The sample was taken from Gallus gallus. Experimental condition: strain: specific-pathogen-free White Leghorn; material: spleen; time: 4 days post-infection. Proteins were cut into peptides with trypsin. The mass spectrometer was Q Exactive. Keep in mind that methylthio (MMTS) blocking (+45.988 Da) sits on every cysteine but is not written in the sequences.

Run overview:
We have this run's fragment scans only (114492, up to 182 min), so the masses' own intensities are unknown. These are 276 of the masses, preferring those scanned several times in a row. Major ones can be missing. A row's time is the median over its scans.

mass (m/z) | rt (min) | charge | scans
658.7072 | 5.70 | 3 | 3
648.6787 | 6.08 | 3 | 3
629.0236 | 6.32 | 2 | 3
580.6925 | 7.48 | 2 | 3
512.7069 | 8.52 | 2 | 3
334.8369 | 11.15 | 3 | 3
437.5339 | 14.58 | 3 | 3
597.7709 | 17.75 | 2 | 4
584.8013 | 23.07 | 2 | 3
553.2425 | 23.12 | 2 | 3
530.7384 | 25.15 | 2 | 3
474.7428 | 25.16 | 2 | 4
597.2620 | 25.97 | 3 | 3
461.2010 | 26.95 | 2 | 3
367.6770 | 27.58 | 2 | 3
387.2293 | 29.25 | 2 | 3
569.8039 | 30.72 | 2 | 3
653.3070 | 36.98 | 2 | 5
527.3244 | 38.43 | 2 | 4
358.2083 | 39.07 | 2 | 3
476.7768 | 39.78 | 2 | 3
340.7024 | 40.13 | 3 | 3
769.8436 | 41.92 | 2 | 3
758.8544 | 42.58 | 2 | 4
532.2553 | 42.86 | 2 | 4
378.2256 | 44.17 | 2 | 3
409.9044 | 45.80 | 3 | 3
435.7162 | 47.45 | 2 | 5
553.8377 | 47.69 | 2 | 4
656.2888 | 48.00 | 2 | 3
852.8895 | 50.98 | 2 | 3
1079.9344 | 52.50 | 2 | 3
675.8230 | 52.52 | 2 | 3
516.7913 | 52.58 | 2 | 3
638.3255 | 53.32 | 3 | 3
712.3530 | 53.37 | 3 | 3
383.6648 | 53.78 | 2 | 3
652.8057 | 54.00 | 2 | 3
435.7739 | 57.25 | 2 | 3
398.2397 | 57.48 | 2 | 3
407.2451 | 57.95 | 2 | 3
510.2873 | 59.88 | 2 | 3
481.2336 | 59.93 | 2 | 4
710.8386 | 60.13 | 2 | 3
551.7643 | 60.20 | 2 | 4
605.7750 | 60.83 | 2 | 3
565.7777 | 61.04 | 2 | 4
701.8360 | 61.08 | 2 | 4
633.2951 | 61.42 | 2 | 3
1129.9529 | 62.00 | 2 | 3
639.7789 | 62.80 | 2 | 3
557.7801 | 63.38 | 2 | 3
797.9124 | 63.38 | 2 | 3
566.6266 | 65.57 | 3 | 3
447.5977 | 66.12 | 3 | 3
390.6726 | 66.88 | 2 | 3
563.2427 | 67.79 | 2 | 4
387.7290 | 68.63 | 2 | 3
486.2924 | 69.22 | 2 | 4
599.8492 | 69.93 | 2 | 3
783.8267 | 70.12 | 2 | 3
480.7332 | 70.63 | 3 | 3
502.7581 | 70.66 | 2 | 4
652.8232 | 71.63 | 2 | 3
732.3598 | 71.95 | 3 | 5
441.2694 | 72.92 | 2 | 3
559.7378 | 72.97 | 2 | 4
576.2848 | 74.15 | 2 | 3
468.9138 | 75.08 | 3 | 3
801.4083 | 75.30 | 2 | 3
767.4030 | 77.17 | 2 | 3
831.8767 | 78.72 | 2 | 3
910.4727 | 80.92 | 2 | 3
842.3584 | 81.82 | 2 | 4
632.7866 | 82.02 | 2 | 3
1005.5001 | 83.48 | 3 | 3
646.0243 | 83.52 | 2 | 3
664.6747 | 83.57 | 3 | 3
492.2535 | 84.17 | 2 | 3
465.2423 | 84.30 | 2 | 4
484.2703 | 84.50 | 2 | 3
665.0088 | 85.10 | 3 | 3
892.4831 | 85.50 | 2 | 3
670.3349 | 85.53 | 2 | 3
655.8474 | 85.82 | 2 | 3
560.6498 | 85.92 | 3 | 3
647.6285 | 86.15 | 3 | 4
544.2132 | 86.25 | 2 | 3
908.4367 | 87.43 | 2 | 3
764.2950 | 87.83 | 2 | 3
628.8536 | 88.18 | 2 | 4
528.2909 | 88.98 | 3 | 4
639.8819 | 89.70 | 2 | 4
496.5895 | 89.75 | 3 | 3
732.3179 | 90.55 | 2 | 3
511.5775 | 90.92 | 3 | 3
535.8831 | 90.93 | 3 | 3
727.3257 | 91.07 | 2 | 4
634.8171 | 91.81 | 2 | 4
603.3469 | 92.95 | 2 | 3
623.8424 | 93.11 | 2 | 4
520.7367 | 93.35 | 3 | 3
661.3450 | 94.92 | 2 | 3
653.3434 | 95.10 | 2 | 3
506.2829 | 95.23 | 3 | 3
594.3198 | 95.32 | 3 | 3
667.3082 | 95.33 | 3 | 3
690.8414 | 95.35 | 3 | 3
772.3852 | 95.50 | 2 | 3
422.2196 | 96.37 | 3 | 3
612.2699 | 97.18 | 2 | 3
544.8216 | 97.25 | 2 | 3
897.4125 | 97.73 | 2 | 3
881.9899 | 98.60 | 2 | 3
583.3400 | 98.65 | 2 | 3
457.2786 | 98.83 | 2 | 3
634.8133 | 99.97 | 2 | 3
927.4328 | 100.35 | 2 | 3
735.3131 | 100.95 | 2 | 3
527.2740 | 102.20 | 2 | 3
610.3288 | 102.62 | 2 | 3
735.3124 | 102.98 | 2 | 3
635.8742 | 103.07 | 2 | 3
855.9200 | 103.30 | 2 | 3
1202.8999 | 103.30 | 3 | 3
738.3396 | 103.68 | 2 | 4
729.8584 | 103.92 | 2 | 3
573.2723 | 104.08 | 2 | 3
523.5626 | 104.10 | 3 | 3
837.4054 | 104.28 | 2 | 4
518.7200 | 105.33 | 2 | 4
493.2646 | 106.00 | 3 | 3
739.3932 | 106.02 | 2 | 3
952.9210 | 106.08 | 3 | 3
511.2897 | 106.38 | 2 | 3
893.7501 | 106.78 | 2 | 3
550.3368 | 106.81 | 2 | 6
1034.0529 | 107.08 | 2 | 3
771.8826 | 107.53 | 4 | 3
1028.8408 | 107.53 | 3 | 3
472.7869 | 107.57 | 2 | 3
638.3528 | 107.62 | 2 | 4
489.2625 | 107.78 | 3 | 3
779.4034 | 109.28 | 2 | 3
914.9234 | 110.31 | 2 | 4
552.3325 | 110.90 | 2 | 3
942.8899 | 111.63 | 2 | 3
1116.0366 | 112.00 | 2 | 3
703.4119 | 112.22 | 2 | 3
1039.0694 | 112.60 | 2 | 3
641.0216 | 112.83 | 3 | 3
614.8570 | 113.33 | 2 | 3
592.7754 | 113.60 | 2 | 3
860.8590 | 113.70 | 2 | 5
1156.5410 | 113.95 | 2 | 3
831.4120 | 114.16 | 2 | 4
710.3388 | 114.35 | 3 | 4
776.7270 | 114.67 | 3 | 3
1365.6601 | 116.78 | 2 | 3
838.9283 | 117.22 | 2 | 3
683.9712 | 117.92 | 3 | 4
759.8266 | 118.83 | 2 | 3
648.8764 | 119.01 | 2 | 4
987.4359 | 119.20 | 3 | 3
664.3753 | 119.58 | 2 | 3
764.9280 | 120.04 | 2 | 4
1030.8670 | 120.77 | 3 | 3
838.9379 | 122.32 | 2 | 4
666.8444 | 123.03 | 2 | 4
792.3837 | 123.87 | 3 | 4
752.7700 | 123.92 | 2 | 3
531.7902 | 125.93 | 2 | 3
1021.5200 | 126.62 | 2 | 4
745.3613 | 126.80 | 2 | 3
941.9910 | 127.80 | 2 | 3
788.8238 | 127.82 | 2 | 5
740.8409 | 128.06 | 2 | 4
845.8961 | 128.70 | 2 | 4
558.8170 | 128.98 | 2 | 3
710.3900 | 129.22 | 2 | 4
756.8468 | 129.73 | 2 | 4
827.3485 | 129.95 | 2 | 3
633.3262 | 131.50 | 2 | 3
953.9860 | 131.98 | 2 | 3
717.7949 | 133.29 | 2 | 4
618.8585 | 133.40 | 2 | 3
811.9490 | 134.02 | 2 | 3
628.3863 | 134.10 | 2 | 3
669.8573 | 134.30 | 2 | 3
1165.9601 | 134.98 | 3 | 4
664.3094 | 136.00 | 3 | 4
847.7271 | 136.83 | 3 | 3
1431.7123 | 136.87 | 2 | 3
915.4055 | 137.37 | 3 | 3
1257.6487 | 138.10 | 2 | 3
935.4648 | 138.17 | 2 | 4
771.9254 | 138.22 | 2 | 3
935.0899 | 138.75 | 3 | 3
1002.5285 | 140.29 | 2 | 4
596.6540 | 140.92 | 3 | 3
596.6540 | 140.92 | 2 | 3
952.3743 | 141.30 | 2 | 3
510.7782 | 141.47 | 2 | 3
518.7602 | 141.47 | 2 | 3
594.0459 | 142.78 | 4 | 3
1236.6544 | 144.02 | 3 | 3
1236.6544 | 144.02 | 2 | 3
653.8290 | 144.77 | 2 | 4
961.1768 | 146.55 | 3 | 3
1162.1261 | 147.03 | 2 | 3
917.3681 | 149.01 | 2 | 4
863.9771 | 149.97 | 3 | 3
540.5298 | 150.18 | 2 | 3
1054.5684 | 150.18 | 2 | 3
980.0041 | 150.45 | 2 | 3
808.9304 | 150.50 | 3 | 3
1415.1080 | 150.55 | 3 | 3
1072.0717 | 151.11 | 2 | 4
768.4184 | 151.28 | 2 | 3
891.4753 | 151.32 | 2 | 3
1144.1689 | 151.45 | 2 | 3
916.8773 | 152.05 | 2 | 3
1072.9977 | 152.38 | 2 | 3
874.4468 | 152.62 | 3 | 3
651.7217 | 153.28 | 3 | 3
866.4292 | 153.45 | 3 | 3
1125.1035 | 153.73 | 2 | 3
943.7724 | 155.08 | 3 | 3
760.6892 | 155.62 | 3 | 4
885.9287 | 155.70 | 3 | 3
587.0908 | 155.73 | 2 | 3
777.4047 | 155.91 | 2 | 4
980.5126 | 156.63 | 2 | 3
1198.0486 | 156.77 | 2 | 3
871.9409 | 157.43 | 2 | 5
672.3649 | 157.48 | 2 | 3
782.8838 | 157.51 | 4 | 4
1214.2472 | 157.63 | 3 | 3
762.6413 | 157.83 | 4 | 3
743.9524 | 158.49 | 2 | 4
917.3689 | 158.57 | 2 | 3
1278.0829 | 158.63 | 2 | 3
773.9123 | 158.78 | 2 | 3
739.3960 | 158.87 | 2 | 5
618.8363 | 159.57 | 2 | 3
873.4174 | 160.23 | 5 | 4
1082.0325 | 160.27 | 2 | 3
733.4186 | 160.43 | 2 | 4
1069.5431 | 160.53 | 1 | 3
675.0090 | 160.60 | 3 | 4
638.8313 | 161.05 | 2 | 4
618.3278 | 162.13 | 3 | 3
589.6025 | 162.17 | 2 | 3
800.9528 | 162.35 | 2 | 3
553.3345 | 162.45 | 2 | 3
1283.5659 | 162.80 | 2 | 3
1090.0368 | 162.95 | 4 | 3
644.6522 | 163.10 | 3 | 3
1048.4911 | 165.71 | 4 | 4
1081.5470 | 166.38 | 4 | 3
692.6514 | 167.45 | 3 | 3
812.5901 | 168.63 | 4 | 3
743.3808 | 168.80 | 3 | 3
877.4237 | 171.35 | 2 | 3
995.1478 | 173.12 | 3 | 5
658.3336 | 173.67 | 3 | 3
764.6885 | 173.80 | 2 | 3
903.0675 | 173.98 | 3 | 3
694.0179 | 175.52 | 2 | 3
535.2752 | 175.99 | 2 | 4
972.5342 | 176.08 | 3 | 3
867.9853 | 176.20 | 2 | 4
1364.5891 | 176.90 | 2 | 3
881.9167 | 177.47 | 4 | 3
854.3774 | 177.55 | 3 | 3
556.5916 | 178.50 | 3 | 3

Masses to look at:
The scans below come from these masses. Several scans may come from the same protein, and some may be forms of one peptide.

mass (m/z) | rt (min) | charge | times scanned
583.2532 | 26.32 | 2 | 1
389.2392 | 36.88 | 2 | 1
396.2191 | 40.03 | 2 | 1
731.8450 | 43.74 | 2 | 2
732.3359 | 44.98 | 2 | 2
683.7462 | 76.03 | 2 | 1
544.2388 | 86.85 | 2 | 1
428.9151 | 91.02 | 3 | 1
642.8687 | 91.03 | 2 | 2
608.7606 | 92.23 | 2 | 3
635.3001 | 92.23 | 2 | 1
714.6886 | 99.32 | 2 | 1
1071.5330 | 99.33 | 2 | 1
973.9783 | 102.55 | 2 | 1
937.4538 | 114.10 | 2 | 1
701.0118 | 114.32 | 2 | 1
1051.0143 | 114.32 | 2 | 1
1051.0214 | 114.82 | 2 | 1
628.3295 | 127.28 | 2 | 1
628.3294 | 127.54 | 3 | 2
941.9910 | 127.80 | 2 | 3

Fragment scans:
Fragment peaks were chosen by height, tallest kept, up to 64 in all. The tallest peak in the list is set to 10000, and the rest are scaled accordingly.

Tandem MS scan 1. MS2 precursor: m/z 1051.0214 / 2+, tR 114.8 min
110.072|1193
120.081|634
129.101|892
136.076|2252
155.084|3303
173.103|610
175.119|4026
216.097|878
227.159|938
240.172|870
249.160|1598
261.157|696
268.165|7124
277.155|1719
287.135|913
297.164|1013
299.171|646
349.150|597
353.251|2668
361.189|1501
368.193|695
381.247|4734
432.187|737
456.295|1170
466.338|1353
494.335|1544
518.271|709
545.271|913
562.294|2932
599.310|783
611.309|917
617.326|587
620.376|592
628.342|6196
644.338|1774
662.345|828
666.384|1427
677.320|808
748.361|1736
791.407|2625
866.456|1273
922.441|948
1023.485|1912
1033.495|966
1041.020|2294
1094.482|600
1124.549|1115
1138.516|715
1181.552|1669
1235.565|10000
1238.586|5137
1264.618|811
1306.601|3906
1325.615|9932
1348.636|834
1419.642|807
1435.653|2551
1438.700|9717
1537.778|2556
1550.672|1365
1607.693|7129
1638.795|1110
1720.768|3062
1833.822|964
Top candidate: PGLLLGDEAPNFEADTTQGR
Estimated probability: 90%
What each peak is:
m/z 1235.565: y11
m/z 1607.693: y15
m/z 268.165: b3
m/z 381.247: b4
m/z 175.119: y1
m/z 1306.601: y12
m/z 155.084: b2
m/z 1720.768: y16
m/z 562.294: y5
m/z 1435.653: y13
m/z 748.361: y7
m/z 494.335: b5
m/z 666.384: b7
m/z 1550.672: y14
m/z 466.338: a5
m/z 866.456: b9
m/z 287.135: internal TQG
m/z 545.271: y5-NH3
m/z 240.172: a3
m/z 677.320: y6
m/z 1138.516: y10
m/z 120.081: immonium F

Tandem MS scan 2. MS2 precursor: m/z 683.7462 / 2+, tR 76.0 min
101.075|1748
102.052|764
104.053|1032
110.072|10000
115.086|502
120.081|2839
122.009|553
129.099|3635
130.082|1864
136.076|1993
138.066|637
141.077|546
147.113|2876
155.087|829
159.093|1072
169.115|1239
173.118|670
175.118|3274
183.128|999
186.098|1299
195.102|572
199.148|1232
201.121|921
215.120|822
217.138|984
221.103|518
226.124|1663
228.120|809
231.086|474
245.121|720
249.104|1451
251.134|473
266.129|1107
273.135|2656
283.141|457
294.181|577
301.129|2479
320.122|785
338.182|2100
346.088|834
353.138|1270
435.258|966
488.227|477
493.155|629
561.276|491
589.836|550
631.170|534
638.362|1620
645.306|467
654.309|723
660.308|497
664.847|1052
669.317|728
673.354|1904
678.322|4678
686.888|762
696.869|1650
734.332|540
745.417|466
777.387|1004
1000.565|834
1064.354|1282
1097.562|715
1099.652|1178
Top candidate: HYGQFTCEGCK isolated at M+2
Estimated probability: 30%
What each peak is:
m/z 110.072: immonium H
m/z 147.113: y1
m/z 120.081: immonium F
m/z 273.135: a2
m/z 301.129: b2
m/z 136.076: immonium Y
m/z 1064.354: y9
m/z 353.138: y3
m/z 734.332: b6
m/z 631.170: y5

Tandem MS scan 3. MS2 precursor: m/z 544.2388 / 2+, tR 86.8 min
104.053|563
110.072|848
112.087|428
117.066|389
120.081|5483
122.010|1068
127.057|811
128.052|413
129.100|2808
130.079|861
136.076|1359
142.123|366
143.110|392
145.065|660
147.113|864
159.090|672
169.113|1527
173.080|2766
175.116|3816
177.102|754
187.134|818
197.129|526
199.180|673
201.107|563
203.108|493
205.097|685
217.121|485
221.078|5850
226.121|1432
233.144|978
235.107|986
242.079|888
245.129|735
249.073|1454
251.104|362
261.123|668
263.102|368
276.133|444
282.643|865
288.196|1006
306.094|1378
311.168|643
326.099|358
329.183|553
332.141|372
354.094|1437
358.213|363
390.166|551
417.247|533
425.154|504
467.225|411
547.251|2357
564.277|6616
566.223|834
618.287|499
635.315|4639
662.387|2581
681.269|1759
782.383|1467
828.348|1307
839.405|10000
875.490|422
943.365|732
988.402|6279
Top candidate: VCGFAPYER
Estimated probability: 99%
What each peak is:
m/z 839.405: y7
m/z 564.277: y4
m/z 988.402: y8
m/z 221.078: a2
m/z 120.081: immonium F
m/z 635.315: y5
m/z 175.116: y1
m/z 547.251: y4-NH3
m/z 782.383: y6
m/z 249.073: b2
m/z 354.094: internal CGF
m/z 306.094: b3
m/z 136.076: immonium Y
m/z 282.643: y4 2+
m/z 177.102: internal GF-CO
m/z 205.097: internal GF
m/z 261.123: internal PY
m/z 390.166: internal PYE
m/z 618.287: y5-NH3
m/z 276.133: internal GFA
m/z 112.087: immonium R-NH3
m/z 467.225: y3

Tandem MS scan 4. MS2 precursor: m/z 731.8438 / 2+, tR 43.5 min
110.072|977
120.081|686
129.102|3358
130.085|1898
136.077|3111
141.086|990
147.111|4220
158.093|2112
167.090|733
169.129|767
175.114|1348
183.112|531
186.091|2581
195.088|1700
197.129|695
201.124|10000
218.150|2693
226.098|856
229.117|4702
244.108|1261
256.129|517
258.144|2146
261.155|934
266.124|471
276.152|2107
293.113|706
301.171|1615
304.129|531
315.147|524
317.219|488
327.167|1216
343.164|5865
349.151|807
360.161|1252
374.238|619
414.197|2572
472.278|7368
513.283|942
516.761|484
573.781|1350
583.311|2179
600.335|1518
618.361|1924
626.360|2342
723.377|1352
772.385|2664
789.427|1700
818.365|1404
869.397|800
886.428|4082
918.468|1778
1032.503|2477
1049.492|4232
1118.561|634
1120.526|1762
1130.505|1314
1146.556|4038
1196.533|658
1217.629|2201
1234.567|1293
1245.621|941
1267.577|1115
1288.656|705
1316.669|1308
Top candidate: DINAYNGDQPVEK
Estimated probability: 99%
What each peak is:
m/z 201.124: a2
m/z 472.278: y4
m/z 343.164: b3
m/z 229.117: b2
m/z 1049.492: y9
m/z 147.111: y1
m/z 886.428: y8
m/z 129.102: y1-H2O
m/z 136.077: immonium Y
m/z 772.385: y7
m/z 414.197: b4
m/z 583.311: y5-NH3
m/z 258.144: y2-H2O
m/z 276.152: y2
m/z 130.085: y1-NH3
m/z 1120.526: y10
m/z 600.335: y5
m/z 1234.567: y11
m/z 349.151: internal NAY
m/z 869.397: y8-NH3
m/z 197.129: internal PV
Probable co-eluting peptide: RLNEIYENNVAK [z=2] - y2 218.150, y3 317.219, b5 626.360, b6 789.427, b7 918.468, b9 1146.556, b10 1245.621

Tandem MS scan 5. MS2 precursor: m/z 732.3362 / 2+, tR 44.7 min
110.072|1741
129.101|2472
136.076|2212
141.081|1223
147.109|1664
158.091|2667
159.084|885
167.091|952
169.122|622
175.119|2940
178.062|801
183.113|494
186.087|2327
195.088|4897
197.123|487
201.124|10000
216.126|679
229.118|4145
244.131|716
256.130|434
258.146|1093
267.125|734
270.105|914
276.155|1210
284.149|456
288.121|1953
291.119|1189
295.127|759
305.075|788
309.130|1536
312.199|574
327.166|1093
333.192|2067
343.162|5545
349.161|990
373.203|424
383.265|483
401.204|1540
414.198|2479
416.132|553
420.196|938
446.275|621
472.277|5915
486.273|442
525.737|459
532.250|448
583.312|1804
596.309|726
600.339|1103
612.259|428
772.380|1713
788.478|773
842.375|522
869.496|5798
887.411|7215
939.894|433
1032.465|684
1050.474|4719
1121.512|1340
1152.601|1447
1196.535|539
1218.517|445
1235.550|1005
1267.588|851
Against scan 4, the neutral mass is about 0.98 Da heavier. Recurring here: that scan's b2, b3, b4, y2, y4, y5 and y7. Moved by the same mass: that scan's y8 to 887.411, y9 to 1050.474, y10 to 1121.512, y11 to 1235.550.
Top candidate: DINAYN[Deamidated]GDQPVEK
Estimated probability: 99%
What each peak is:
m/z 201.124: a2
m/z 887.411: y8
m/z 472.277: y4
m/z 343.162: b3
m/z 1050.474: y9
m/z 229.118: b2
m/z 158.091: internal NA-CO
m/z 414.198: b4
m/z 129.101: y1-H2O
m/z 186.087: internal NA
m/z 136.076: immonium Y
m/z 583.312: y5-NH3
m/z 772.380: y7
m/z 1121.512: y10
m/z 276.155: y2
m/z 600.339: y5
m/z 258.146: y2-H2O
m/z 1235.550: y11
m/z 1032.465: y9-H2O
m/z 525.737: y9 2+
m/z 1218.517: y11-NH3

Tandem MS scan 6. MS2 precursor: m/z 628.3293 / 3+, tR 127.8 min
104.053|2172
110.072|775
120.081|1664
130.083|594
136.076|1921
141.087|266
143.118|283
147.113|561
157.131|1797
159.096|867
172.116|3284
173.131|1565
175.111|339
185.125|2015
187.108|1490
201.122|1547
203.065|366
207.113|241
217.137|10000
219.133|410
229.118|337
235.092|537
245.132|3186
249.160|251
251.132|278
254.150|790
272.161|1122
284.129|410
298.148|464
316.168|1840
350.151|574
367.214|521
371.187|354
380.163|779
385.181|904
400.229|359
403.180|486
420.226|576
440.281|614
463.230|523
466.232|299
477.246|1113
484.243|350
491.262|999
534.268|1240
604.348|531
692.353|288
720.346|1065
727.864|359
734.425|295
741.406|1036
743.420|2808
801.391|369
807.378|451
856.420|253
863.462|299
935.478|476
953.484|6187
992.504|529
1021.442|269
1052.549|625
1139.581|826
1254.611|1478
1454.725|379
Top candidate: MIALSIDSVPDHLAWSK
Estimated probability: 99%
What each peak is:
m/z 217.137: a2
m/z 953.484: y8
m/z 245.132: b2
m/z 104.053: immonium M
m/z 316.168: b3
m/z 201.122: internal LS
m/z 187.108: internal SV
m/z 1254.611: y11
m/z 534.268: internal PDHLA
m/z 272.161: internal ALS
m/z 477.246: y8 2+
m/z 720.346: internal PDHLAW
m/z 741.406: y6
m/z 491.262: y4
m/z 1139.581: y10
m/z 254.150: internal ALS-H2O
m/z 110.072: immonium H
m/z 1052.549: y9
m/z 420.226: y3
m/z 147.113: y1
m/z 604.348: y5
m/z 463.230: internal PDHL
m/z 403.180: internal SIDS
m/z 935.478: y8-H2O
m/z 1454.725: y13
m/z 203.065: internal DS
m/z 727.864: y13 2+
m/z 229.118: internal ID
m/z 856.420: y7

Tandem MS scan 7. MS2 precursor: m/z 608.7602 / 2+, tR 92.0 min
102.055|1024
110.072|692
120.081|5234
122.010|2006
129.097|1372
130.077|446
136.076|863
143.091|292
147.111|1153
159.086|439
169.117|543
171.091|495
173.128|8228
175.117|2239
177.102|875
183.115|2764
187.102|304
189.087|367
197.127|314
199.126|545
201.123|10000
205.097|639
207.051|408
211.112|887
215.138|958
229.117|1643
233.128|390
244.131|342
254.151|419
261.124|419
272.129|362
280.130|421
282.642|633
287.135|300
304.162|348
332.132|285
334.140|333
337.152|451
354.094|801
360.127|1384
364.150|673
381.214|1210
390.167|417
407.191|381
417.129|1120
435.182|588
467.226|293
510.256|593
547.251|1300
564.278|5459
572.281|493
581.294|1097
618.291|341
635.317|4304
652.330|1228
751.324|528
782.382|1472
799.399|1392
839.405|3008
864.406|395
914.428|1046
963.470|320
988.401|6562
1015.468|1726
Compared with scan 3, the neutral mass is about 129.04 Da heavier. The peaks in common include that scan's y1, y3, y4, y5, y6, y7 and y8.
Top candidate: EVCGFAPYER
Estimated probability: 99%
What each peak is:
m/z 201.123: a2
m/z 988.401: y8
m/z 564.278: y4
m/z 120.081: immonium F
m/z 635.317: y5
m/z 839.405: y7
m/z 175.117: y1
m/z 229.117: b2
m/z 782.382: y6
m/z 547.251: y4-NH3
m/z 417.129: b4-H2O
m/z 102.055: a1
m/z 177.102: internal GF-CO
m/z 136.076: immonium Y
m/z 354.094: internal CGF
m/z 205.097: internal GF
m/z 261.124: internal PY
m/z 390.167: internal PYE
m/z 233.128: internal PY-CO
m/z 304.162: y2
m/z 618.291: y5-NH3
m/z 287.135: y2-NH3
m/z 467.226: y3

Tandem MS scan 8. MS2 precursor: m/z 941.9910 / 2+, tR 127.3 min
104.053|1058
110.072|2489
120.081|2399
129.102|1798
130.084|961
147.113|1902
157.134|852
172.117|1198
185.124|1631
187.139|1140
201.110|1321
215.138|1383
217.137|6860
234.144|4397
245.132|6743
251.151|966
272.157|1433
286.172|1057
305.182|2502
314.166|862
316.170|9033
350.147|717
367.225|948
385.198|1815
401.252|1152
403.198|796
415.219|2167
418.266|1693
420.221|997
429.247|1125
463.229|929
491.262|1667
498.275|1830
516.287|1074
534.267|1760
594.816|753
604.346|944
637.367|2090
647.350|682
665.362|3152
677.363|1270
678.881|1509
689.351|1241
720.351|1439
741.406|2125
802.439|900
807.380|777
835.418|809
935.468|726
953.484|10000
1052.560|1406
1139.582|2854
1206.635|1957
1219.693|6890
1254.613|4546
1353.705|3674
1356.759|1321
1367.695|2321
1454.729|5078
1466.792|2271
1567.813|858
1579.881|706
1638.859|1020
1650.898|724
The same neutral mass as scan 6, at another charge. Shared peaks include scan 6's y4, y5, y6, y8, y9, y10, y11 and y13.
Top candidate: MIALSIDSVPDHLAWSK
Estimated probability: 99%
What each peak is:
m/z 953.484: y8
m/z 316.170: b3
m/z 217.137: a2
m/z 245.132: b2
m/z 1454.729: y13
m/z 1254.613: y11
m/z 234.144: y2
m/z 1139.582: y10
m/z 110.072: immonium H
m/z 1367.695: y12
m/z 415.219: internal IDSV
m/z 741.406: y6
m/z 147.113: y1
m/z 498.275: b5-H2O
m/z 129.102: y1-H2O
m/z 534.267: internal PDHLA
m/z 491.262: y4
m/z 720.351: internal PDHLAW
m/z 1052.560: y9
m/z 516.287: b5
m/z 104.053: immonium M
m/z 1638.859: y15
m/z 420.221: y3
m/z 251.151: internal HL
m/z 130.084: y1-NH3
m/z 604.346: y5
m/z 463.229: internal PDHL
m/z 1567.813: y14
m/z 403.198: y3-NH3
m/z 935.468: y8-H2O
m/z 350.147: internal PDH

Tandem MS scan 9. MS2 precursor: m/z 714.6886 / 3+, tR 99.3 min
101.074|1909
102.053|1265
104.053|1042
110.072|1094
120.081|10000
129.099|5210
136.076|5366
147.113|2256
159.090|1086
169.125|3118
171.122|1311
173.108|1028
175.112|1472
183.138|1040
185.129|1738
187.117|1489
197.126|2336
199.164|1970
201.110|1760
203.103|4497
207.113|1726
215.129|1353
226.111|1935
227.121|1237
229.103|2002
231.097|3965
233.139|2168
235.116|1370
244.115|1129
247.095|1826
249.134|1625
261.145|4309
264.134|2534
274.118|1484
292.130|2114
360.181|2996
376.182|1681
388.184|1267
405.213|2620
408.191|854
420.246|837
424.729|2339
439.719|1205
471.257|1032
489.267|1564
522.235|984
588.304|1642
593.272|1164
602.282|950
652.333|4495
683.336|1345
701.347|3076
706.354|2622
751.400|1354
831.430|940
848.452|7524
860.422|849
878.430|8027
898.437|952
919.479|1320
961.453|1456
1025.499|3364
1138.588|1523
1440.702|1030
Top candidate: TEENKVPYFNAPVYLDNK isolated at M+1
Estimated probability: 98%
What each peak is:
m/z 120.081: immonium F
m/z 848.452: y7
m/z 136.076: immonium Y
m/z 203.103: a2
m/z 652.333: y5
m/z 231.097: b2
m/z 701.347: b6
m/z 424.729: y7 2+
m/z 147.113: y1
m/z 376.182: y3
m/z 588.304: internal PVYLD
m/z 489.267: y4
m/z 961.453: b8
m/z 751.400: y6
m/z 683.336: b6-H2O
m/z 919.479: y8
m/z 593.272: internal PYFNA
m/z 471.257: y4-H2O
m/z 1440.702: y12
m/z 522.235: internal PYFN
m/z 602.282: b5
m/z 831.430: y7-NH3
m/z 408.191: internal PYF

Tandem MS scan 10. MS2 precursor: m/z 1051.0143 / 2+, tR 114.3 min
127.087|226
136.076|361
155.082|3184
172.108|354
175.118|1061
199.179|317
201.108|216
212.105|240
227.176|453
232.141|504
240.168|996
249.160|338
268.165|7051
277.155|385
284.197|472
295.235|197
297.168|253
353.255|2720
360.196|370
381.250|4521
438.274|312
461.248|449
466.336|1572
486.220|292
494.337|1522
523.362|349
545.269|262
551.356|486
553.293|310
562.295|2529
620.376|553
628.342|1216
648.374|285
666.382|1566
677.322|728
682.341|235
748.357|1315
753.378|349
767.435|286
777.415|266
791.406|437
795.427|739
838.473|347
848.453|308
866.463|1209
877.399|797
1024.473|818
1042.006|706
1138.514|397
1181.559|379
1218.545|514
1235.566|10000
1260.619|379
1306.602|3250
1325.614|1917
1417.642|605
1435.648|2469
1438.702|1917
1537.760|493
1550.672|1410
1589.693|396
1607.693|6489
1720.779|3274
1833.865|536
Same precursor as scan 1. The peaks in common include scan 1's y7, y10, y11, y12, y13, y14, y15 and y16.
Top candidate: PGLLLGDEAPNFEADTTQGR
Estimated probability: 99%
What each peak is:
m/z 1235.566: y11
m/z 268.165: b3
m/z 1607.693: y15
m/z 381.250: b4
m/z 1720.779: y16
m/z 1306.602: y12
m/z 155.082: b2
m/z 353.255: a4
m/z 562.295: y5
m/z 1435.648: y13
m/z 466.336: a5
m/z 666.382: b7
m/z 494.337: b5
m/z 1550.672: y14
m/z 748.357: y7
m/z 866.463: b9
m/z 175.118: y1
m/z 240.168: a3
m/z 1024.473: y9
m/z 877.399: y8
m/z 795.427: b8
m/z 677.322: y6
m/z 1042.006: precursor-H2O 2+
m/z 1417.642: y13-H2O
m/z 1833.865: y17
m/z 1218.545: y11-NH3
m/z 232.141: y2
m/z 551.356: b6
m/z 284.197: internal GLL
m/z 227.176: internal LL
m/z 461.248: y4
m/z 1138.514: y10
m/z 1589.693: y15-H2O
m/z 360.196: y3
m/z 523.362: a6
m/z 838.473: a9
m/z 199.179: internal LL-CO
m/z 848.453: b9-H2O
m/z 767.435: a8
m/z 648.374: b7-H2O
m/z 777.415: b8-H2O
m/z 545.269: y5-NH3
m/z 212.105: internal PN
m/z 127.087: a2

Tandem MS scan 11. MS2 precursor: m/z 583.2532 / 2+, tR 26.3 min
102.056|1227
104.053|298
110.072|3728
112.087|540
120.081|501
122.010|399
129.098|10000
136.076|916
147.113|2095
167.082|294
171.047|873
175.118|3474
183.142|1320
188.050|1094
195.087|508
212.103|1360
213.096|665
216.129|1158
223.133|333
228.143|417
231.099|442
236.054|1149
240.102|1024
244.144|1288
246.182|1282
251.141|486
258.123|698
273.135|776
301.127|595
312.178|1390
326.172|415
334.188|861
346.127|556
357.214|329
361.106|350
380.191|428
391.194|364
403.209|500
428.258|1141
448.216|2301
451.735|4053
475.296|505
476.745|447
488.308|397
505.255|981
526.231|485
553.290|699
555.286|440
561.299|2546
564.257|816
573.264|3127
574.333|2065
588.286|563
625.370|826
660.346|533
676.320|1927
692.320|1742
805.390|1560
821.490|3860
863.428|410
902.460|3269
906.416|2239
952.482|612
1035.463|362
Top candidate: NCPIDQHHR
Estimated probability: 99%
What each peak is:
m/z 451.735: y7 2+
m/z 110.072: immonium H
m/z 175.118: y1
m/z 902.460: y7
m/z 692.320: y5
m/z 312.178: y2
m/z 236.054: a2
m/z 112.087: immonium R-NH3
m/z 403.209: y6 2+
m/z 526.231: y8 2+
m/z 326.172: internal PID
m/z 361.106: b3
Probable co-eluting peptide: QETEDLGSER [z=2] - y3 391.194, y4 448.216, y5 561.299, y8 906.416, y9 1035.463

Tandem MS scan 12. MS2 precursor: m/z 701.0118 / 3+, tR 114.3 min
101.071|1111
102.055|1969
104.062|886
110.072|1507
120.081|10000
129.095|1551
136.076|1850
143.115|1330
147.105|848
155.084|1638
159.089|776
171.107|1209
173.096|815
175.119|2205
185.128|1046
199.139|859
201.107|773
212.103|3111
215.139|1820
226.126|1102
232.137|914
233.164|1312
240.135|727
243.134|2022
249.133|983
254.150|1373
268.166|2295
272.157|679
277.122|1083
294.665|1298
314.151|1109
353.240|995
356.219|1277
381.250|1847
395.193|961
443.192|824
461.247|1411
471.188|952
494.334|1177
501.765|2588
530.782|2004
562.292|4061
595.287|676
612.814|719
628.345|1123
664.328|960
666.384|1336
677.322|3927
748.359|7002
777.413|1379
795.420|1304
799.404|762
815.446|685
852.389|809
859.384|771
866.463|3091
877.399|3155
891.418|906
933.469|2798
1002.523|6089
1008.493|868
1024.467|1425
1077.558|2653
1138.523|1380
The same neutral mass as scan 10, at another charge and at about the same time. The peaks in common include that scan's y2, y4, y5, y6, y7, y8, y9 and y10.
Top candidate: PGLLLGDEAPNFEADTTQGR
Estimated probability: 99%
What each peak is:
m/z 120.081: immonium F
m/z 748.359: y7
m/z 562.292: y5
m/z 677.322: y6
m/z 877.399: y8
m/z 212.103: internal PN
m/z 866.463: b9
m/z 1077.558: b11
m/z 268.166: b3
m/z 175.119: y1
m/z 102.055: immonium E
m/z 381.250: b4
m/z 155.084: b2
m/z 1024.467: y9
m/z 461.247: y4
m/z 1138.523: y10
m/z 777.413: b8-H2O
m/z 666.384: b7
m/z 795.420: b8
m/z 494.334: b5
m/z 101.071: immonium Q
m/z 232.137: y2
m/z 859.384: y8-H2O

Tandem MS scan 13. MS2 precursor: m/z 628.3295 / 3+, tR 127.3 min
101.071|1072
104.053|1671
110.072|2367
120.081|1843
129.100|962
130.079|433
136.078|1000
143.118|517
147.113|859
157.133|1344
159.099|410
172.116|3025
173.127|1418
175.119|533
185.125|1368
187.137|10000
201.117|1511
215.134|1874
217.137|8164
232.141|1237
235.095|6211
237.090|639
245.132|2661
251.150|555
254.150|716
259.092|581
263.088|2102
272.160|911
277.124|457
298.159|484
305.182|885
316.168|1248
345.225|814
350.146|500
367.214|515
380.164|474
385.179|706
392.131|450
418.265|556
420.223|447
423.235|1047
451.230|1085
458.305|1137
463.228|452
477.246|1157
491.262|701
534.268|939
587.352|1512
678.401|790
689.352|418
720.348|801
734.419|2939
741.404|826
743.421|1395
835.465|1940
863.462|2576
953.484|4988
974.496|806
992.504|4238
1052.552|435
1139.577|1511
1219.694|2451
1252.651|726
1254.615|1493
Same precursor as scan 6. Recurring here: scan 6's y3, y4, y6, y8, y8 2+, y9, y10 and y11.
Top candidate: MIALSIDSVPDHLAWSK
Estimated probability: 99%
What each peak is:
m/z 217.137: a2
m/z 953.484: y8
m/z 245.132: b2
m/z 110.072: immonium H
m/z 104.053: immonium M
m/z 1139.577: y10
m/z 1254.615: y11
m/z 316.168: b3
m/z 477.246: y8 2+
m/z 534.268: internal PDHLA
m/z 272.160: internal ALS
m/z 147.113: y1
m/z 741.404: y6
m/z 720.348: internal PDHLAW
m/z 254.150: internal ALS-H2O
m/z 491.262: y4
m/z 350.146: internal PDH
m/z 298.159: b3-H2O
m/z 463.228: internal PDHL
m/z 420.223: y3
m/z 1052.552: y9

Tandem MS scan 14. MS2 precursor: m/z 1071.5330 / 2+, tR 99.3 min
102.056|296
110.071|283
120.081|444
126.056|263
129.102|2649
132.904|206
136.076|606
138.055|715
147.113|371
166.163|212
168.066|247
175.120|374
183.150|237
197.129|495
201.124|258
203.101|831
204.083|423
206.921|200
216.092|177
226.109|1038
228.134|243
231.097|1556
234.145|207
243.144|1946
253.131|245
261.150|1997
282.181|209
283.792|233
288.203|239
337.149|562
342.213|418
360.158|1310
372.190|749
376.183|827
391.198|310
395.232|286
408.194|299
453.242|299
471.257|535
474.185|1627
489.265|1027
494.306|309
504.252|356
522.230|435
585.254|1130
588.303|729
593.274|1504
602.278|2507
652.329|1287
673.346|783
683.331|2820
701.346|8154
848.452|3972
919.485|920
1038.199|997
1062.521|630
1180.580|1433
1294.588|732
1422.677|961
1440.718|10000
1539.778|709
Top candidate: TEENKVPYFNAPVYLDNK isolated at M+1
Estimated probability: 99%
What each peak is:
m/z 1440.718: y12
m/z 701.346: b6
m/z 848.452: y7
m/z 683.331: b6-H2O
m/z 129.102: y1-H2O
m/z 602.278: b5
m/z 243.144: y2-H2O
m/z 474.185: b4
m/z 231.097: b2
m/z 593.274: internal PYFNA
m/z 652.329: y5
m/z 585.254: b5-NH3
m/z 489.265: y4
m/z 919.485: y8
m/z 203.101: a2
m/z 376.183: y3
m/z 673.346: a6
m/z 372.190: internal ENK
m/z 588.303: internal PVYLD
m/z 1539.778: y13
m/z 1062.521: precursor-NH3 2+
m/z 136.076: immonium Y
m/z 471.257: y4-H2O
m/z 197.129: internal VP
m/z 120.081: immonium F
m/z 522.230: internal PYFN
m/z 342.213: internal NKV
m/z 147.113: y1
m/z 408.194: internal PYF
m/z 102.056: immonium E

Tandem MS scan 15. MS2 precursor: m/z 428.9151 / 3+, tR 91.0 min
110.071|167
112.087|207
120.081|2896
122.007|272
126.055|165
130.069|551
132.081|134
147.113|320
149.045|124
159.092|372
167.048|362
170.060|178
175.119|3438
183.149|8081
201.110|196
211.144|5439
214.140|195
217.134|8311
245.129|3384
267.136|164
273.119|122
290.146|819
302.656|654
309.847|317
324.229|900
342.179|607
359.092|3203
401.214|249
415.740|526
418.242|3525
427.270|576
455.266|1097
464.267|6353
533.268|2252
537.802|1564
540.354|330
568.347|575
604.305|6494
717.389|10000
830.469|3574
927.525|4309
Top candidate: LPFPIIADKDR
Estimated probability: 99%
What each peak is:
m/z 717.389: y6
m/z 217.134: internal PF-CO
m/z 183.149: a2
m/z 604.305: y5
m/z 464.267: y8 2+
m/z 211.144: b2
m/z 927.525: y8
m/z 830.469: y7
m/z 418.242: y3
m/z 175.119: y1
m/z 245.129: internal PF
m/z 120.081: immonium F
m/z 533.268: y4
m/z 537.802: y9 2+
m/z 455.266: b4
m/z 324.229: internal PII
m/z 290.146: y2
m/z 302.656: y5 2+
m/z 342.179: internal PFP
m/z 427.270: a4
m/z 568.347: b5
m/z 415.740: y7 2+
m/z 540.354: a5
m/z 309.847: y8 3+
m/z 401.214: y3-NH3
m/z 112.087: immonium R-NH3
m/z 201.110: y3-NH3 2+
m/z 267.136: y4 2+
m/z 273.119: y2-NH3

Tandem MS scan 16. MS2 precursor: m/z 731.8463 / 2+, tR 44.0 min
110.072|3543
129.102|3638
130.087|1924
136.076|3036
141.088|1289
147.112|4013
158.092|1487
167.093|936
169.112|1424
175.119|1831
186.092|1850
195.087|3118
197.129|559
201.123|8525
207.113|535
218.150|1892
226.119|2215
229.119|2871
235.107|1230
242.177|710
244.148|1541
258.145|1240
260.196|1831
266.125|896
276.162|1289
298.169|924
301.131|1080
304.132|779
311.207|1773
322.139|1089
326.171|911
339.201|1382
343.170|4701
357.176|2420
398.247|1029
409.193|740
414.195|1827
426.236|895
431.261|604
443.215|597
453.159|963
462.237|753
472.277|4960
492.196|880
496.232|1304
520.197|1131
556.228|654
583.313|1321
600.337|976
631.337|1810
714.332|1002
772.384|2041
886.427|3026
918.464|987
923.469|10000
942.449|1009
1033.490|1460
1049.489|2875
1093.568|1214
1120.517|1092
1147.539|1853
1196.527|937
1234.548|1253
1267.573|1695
Same precursor as scan 4. Recurring here: scan 4's b4, y1, y4, y5, y7, y8, y9 and y10.
Top candidate: DINAYNGDQPVEK
Estimated probability: 99%
What each peak is:
m/z 201.123: a2
m/z 472.277: y4
m/z 147.112: y1
m/z 129.102: y1-H2O
m/z 136.076: immonium Y
m/z 886.427: y8
m/z 1049.489: y9
m/z 229.119: b2
m/z 772.384: y7
m/z 130.087: y1-NH3
m/z 414.195: b4
m/z 583.313: y5-NH3
m/z 258.145: y2-H2O
m/z 1120.517: y10
m/z 600.337: y5
m/z 326.171: internal PVE
m/z 462.237: internal INAY

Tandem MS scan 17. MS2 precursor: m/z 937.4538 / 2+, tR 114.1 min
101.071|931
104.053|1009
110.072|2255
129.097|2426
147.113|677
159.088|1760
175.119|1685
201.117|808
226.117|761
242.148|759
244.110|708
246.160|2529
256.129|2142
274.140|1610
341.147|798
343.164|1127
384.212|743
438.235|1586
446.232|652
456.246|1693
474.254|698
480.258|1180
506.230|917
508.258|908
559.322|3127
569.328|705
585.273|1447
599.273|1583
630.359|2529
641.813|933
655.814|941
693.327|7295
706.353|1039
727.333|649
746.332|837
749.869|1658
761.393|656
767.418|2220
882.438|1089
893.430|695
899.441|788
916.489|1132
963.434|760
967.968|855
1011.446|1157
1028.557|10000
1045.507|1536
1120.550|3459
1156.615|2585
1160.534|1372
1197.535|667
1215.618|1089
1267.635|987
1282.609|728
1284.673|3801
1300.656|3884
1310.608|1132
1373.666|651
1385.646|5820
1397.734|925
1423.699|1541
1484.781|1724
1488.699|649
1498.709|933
Top candidate: unknown

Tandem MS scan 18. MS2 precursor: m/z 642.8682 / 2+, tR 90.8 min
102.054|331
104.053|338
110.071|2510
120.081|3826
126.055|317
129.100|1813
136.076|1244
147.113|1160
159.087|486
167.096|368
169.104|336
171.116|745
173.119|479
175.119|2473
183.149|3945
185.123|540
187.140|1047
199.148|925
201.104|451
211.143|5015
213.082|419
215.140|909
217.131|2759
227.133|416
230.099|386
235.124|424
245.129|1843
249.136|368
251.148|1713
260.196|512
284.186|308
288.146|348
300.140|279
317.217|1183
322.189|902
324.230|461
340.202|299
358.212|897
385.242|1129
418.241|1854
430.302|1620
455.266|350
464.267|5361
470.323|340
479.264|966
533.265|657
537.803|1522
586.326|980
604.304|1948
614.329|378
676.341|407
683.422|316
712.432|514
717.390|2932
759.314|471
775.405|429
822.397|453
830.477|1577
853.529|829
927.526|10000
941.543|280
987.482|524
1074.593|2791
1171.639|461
Same neutral mass as scan 15, at another charge and at about the same time. The peaks in common include that scan's y3, y4, y5, y6, y7, y8, y8 2+ and y9 2+.
Top candidate: LPFPIIADKDR
Estimated probability: 99%
What each peak is:
m/z 927.526: y8
m/z 464.267: y8 2+
m/z 211.143: b2
m/z 183.149: a2
m/z 120.081: immonium F
m/z 717.390: y6
m/z 1074.593: y9
m/z 217.131: internal PF-CO
m/z 175.119: y1
m/z 604.304: y5
m/z 418.241: y3
m/z 245.129: internal PF
m/z 830.477: y7
m/z 537.803: y9 2+
m/z 586.326: y10 2+
m/z 358.212: b3
m/z 533.265: y4
m/z 1171.639: y10
m/z 324.230: internal PII
m/z 455.266: b4
m/z 340.202: b3-H2O

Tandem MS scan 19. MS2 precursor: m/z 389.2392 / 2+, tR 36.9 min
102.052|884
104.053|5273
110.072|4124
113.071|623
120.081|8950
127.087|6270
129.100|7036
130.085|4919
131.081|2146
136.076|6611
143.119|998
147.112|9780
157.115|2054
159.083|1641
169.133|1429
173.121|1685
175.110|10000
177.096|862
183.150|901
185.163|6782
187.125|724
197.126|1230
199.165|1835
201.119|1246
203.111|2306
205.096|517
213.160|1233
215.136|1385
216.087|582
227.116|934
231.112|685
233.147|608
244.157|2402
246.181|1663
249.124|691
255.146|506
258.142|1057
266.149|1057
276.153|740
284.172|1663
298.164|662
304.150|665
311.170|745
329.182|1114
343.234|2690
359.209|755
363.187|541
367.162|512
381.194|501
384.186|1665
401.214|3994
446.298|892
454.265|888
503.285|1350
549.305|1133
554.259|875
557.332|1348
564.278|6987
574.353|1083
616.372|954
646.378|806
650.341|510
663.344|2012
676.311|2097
Top candidate: unknown

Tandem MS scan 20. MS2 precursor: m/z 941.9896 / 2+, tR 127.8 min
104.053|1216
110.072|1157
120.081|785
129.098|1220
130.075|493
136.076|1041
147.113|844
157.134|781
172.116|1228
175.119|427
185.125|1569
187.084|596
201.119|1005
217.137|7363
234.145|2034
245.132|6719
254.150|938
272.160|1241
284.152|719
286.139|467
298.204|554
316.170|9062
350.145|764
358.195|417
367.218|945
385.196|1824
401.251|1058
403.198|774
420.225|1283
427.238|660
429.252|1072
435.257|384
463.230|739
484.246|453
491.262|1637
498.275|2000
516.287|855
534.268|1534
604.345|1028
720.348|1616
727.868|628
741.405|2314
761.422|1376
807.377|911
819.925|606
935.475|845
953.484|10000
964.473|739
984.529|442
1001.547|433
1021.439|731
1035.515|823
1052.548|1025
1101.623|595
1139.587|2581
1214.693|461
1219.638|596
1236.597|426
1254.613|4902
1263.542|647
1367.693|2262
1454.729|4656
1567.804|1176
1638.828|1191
The same neutral mass as scan 6, in a different charge state and at about the same time. Shared peaks include scan 6's y5, y6, y8, y9, y10, y11, y13 and y13 2+.
Top candidate: MIALSIDSVPDHLAWSK
Estimated probability: 99%
What each peak is:
m/z 953.484: y8
m/z 316.170: b3
m/z 217.137: a2
m/z 245.132: b2
m/z 1254.613: y11
m/z 1454.729: y13
m/z 1139.587: y10
m/z 741.405: y6
m/z 1367.693: y12
m/z 234.145: y2
m/z 498.275: b5-H2O
m/z 491.262: y4
m/z 720.348: internal PDHLAW
m/z 534.268: internal PDHLA
m/z 420.225: y3
m/z 272.160: internal ALS
m/z 104.053: immonium M
m/z 1567.804: y14
m/z 110.072: immonium H
m/z 429.252: b4
m/z 604.345: y5
m/z 1052.548: y9
m/z 254.150: internal ALS-H2O
m/z 516.287: b5
m/z 935.475: y8-H2O
m/z 147.113: y1
m/z 1035.515: y9-NH3
m/z 403.198: y3-NH3
m/z 350.145: internal PDH
m/z 463.230: internal PDHL
m/z 727.868: y13 2+
m/z 819.925: y15 2+
m/z 1236.597: y11-H2O

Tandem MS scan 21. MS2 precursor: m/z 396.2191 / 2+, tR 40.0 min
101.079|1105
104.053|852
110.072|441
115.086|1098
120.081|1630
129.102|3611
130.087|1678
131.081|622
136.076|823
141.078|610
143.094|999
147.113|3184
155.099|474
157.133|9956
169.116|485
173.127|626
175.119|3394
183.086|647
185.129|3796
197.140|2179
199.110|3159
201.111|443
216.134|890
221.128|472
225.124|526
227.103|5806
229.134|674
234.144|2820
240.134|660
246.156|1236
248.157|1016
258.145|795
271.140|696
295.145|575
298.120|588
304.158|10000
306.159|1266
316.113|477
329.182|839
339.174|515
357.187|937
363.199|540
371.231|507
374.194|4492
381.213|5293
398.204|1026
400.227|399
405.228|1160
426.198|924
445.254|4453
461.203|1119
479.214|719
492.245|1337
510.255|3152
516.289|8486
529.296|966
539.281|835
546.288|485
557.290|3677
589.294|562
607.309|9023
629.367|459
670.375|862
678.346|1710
Top candidate: LAPEFSK
Estimated probability: 99%
What each peak is:
m/z 304.158: y5 2+
m/z 157.133: a2
m/z 607.309: y5
m/z 227.103: internal PE
m/z 381.213: y3
m/z 185.129: b2
m/z 129.102: y1-H2O
m/z 147.113: y1
m/z 199.110: internal PE-CO
m/z 510.255: y4
m/z 234.144: y2
m/z 678.346: y6
m/z 130.087: y1-NH3
m/z 120.081: immonium F
m/z 492.245: y4-H2O
m/z 461.203: internal PEFS
m/z 216.134: y2-H2O
m/z 589.294: y5-H2O
m/z 363.199: y3-H2O

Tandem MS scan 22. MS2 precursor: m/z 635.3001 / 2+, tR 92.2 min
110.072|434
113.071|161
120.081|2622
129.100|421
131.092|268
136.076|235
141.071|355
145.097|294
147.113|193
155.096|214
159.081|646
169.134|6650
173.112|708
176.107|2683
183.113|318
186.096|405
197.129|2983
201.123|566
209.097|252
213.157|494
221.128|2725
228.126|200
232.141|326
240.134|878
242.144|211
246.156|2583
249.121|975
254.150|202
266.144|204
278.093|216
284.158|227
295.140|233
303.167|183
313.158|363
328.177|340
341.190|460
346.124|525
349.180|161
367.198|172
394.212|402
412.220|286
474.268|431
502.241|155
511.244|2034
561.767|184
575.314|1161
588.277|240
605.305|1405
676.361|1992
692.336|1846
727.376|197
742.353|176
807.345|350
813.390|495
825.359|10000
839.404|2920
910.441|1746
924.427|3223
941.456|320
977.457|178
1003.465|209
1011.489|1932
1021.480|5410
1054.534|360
Top candidate: FTPVCTTELGR
Estimated probability: 99%
What each peak is:
m/z 825.359: y7
m/z 169.134: internal PV-CO
m/z 1021.480: y9
m/z 924.427: y8
m/z 197.129: internal PV
m/z 221.128: a2
m/z 120.081: immonium F
m/z 511.244: y9 2+
m/z 676.361: y6
m/z 575.314: y5
m/z 249.121: b2
m/z 346.124: internal PVC
m/z 474.268: y4
m/z 807.345: y7-H2O
m/z 232.141: y2
m/z 1003.465: y9-H2O
m/z 561.767: y10 2+
m/z 502.241: y9-H2O 2+

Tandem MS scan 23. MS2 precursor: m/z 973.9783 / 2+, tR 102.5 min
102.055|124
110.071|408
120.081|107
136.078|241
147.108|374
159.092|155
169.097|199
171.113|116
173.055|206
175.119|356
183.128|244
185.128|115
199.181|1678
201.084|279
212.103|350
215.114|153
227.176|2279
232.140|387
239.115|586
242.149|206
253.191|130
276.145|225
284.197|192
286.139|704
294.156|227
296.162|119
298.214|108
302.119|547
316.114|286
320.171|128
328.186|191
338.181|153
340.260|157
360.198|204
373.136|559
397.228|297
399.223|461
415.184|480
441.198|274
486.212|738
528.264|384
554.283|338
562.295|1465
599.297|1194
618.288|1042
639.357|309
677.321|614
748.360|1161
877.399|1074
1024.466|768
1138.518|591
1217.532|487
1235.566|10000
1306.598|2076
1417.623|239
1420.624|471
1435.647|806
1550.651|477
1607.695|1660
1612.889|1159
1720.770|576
Compared with scan 12, the neutral mass is about 154.07 Da lighter. Recurring here: scan 12's y1, y2, y5, y6, y7, y8, y9 and y10. Shifted by that mass: that scan's b4 to 227.176 (b2 here), b5 to 340.260 (b3 here).
Top candidate: LLLGDEAPNFEADTTQGR
Estimated probability: 99%
What each peak is:
m/z 1235.566: y11
m/z 227.176: b2
m/z 1306.598: y12
m/z 199.181: a2
m/z 1607.695: y15
m/z 562.295: y5
m/z 748.360: y7
m/z 877.399: y8
m/z 618.288: y11 2+
m/z 1435.647: y13
m/z 1024.466: y9
m/z 286.139: internal LGD
m/z 677.321: y6
m/z 1138.518: y10
m/z 1720.770: y16
m/z 373.136: internal GDEA
m/z 415.184: internal LGDE
m/z 399.223: internal LLGD
m/z 232.140: y2
m/z 175.119: y1
m/z 212.103: internal PN
m/z 316.114: internal DEA
m/z 1417.623: y13-H2O
m/z 173.055: internal GD
m/z 360.198: y3
m/z 169.097: internal AP
m/z 284.197: internal LLG
m/z 340.260: b3
m/z 215.114: y2-NH3
m/z 102.055: immonium E
m/z 171.113: internal LG
m/z 120.081: immonium F

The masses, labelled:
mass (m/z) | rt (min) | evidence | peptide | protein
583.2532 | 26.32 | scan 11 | NCPIDQHHR | NR2F2
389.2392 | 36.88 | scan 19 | unknown | -
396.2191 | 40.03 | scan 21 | LAPEFSK | PRDX6
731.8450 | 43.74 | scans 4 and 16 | DINAYNGDQPVEK | PRDX6
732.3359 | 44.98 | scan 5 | DINAYN[Deamidated]GDQPVEK | PRDX6
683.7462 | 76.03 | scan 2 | HYGQFTCEGCK isolated at M+2 (only a guess) | NR2F2, if the peptide is right
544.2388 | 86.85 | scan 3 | VCGFAPYER | RPL36
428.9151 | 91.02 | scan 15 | LPFPIIADKDR | PRDX6
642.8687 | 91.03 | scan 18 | LPFPIIADKDR | PRDX6
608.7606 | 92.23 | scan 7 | EVCGFAPYER | RPL36
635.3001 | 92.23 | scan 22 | FTPVCTTELGR | PRDX6
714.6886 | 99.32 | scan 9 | TEENKVPYFNAPVYLDNK isolated at M+1 | GAR1
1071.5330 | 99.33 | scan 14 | TEENKVPYFNAPVYLDNK isolated at M+1 | GAR1
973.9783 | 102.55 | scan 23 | LLLGDEAPNFEADTTQGR | a variant or close relative of PRDX6
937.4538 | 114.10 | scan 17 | unknown | -
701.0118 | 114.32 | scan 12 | PGLLLGDEAPNFEADTTQGR | a variant or close relative of PRDX6
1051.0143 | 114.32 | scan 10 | PGLLLGDEAPNFEADTTQGR | a variant or close relative of PRDX6
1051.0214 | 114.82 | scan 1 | PGLLLGDEAPNFEADTTQGR | a variant or close relative of PRDX6
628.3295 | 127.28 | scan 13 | MIALSIDSVPDHLAWSK | PRDX6
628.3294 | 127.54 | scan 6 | MIALSIDSVPDHLAWSK | PRDX6
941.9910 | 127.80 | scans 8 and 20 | MIALSIDSVPDHLAWSK | PRDX6

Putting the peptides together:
- Scans 1, 4, 5, 6, 8, 10, 12, 13, 15, 16, 18, 20, 21, 22 and 23: 7 peptides of Peroxiredoxin-6 (PRDX6, Q5ZJF4) or of its close relatives.
- Scans 3 and 7: 2 peptides of Large ribosomal subunit protein eL36 (RPL36, Q98TF6). These scans cover residues 46-55 of its 105 residues.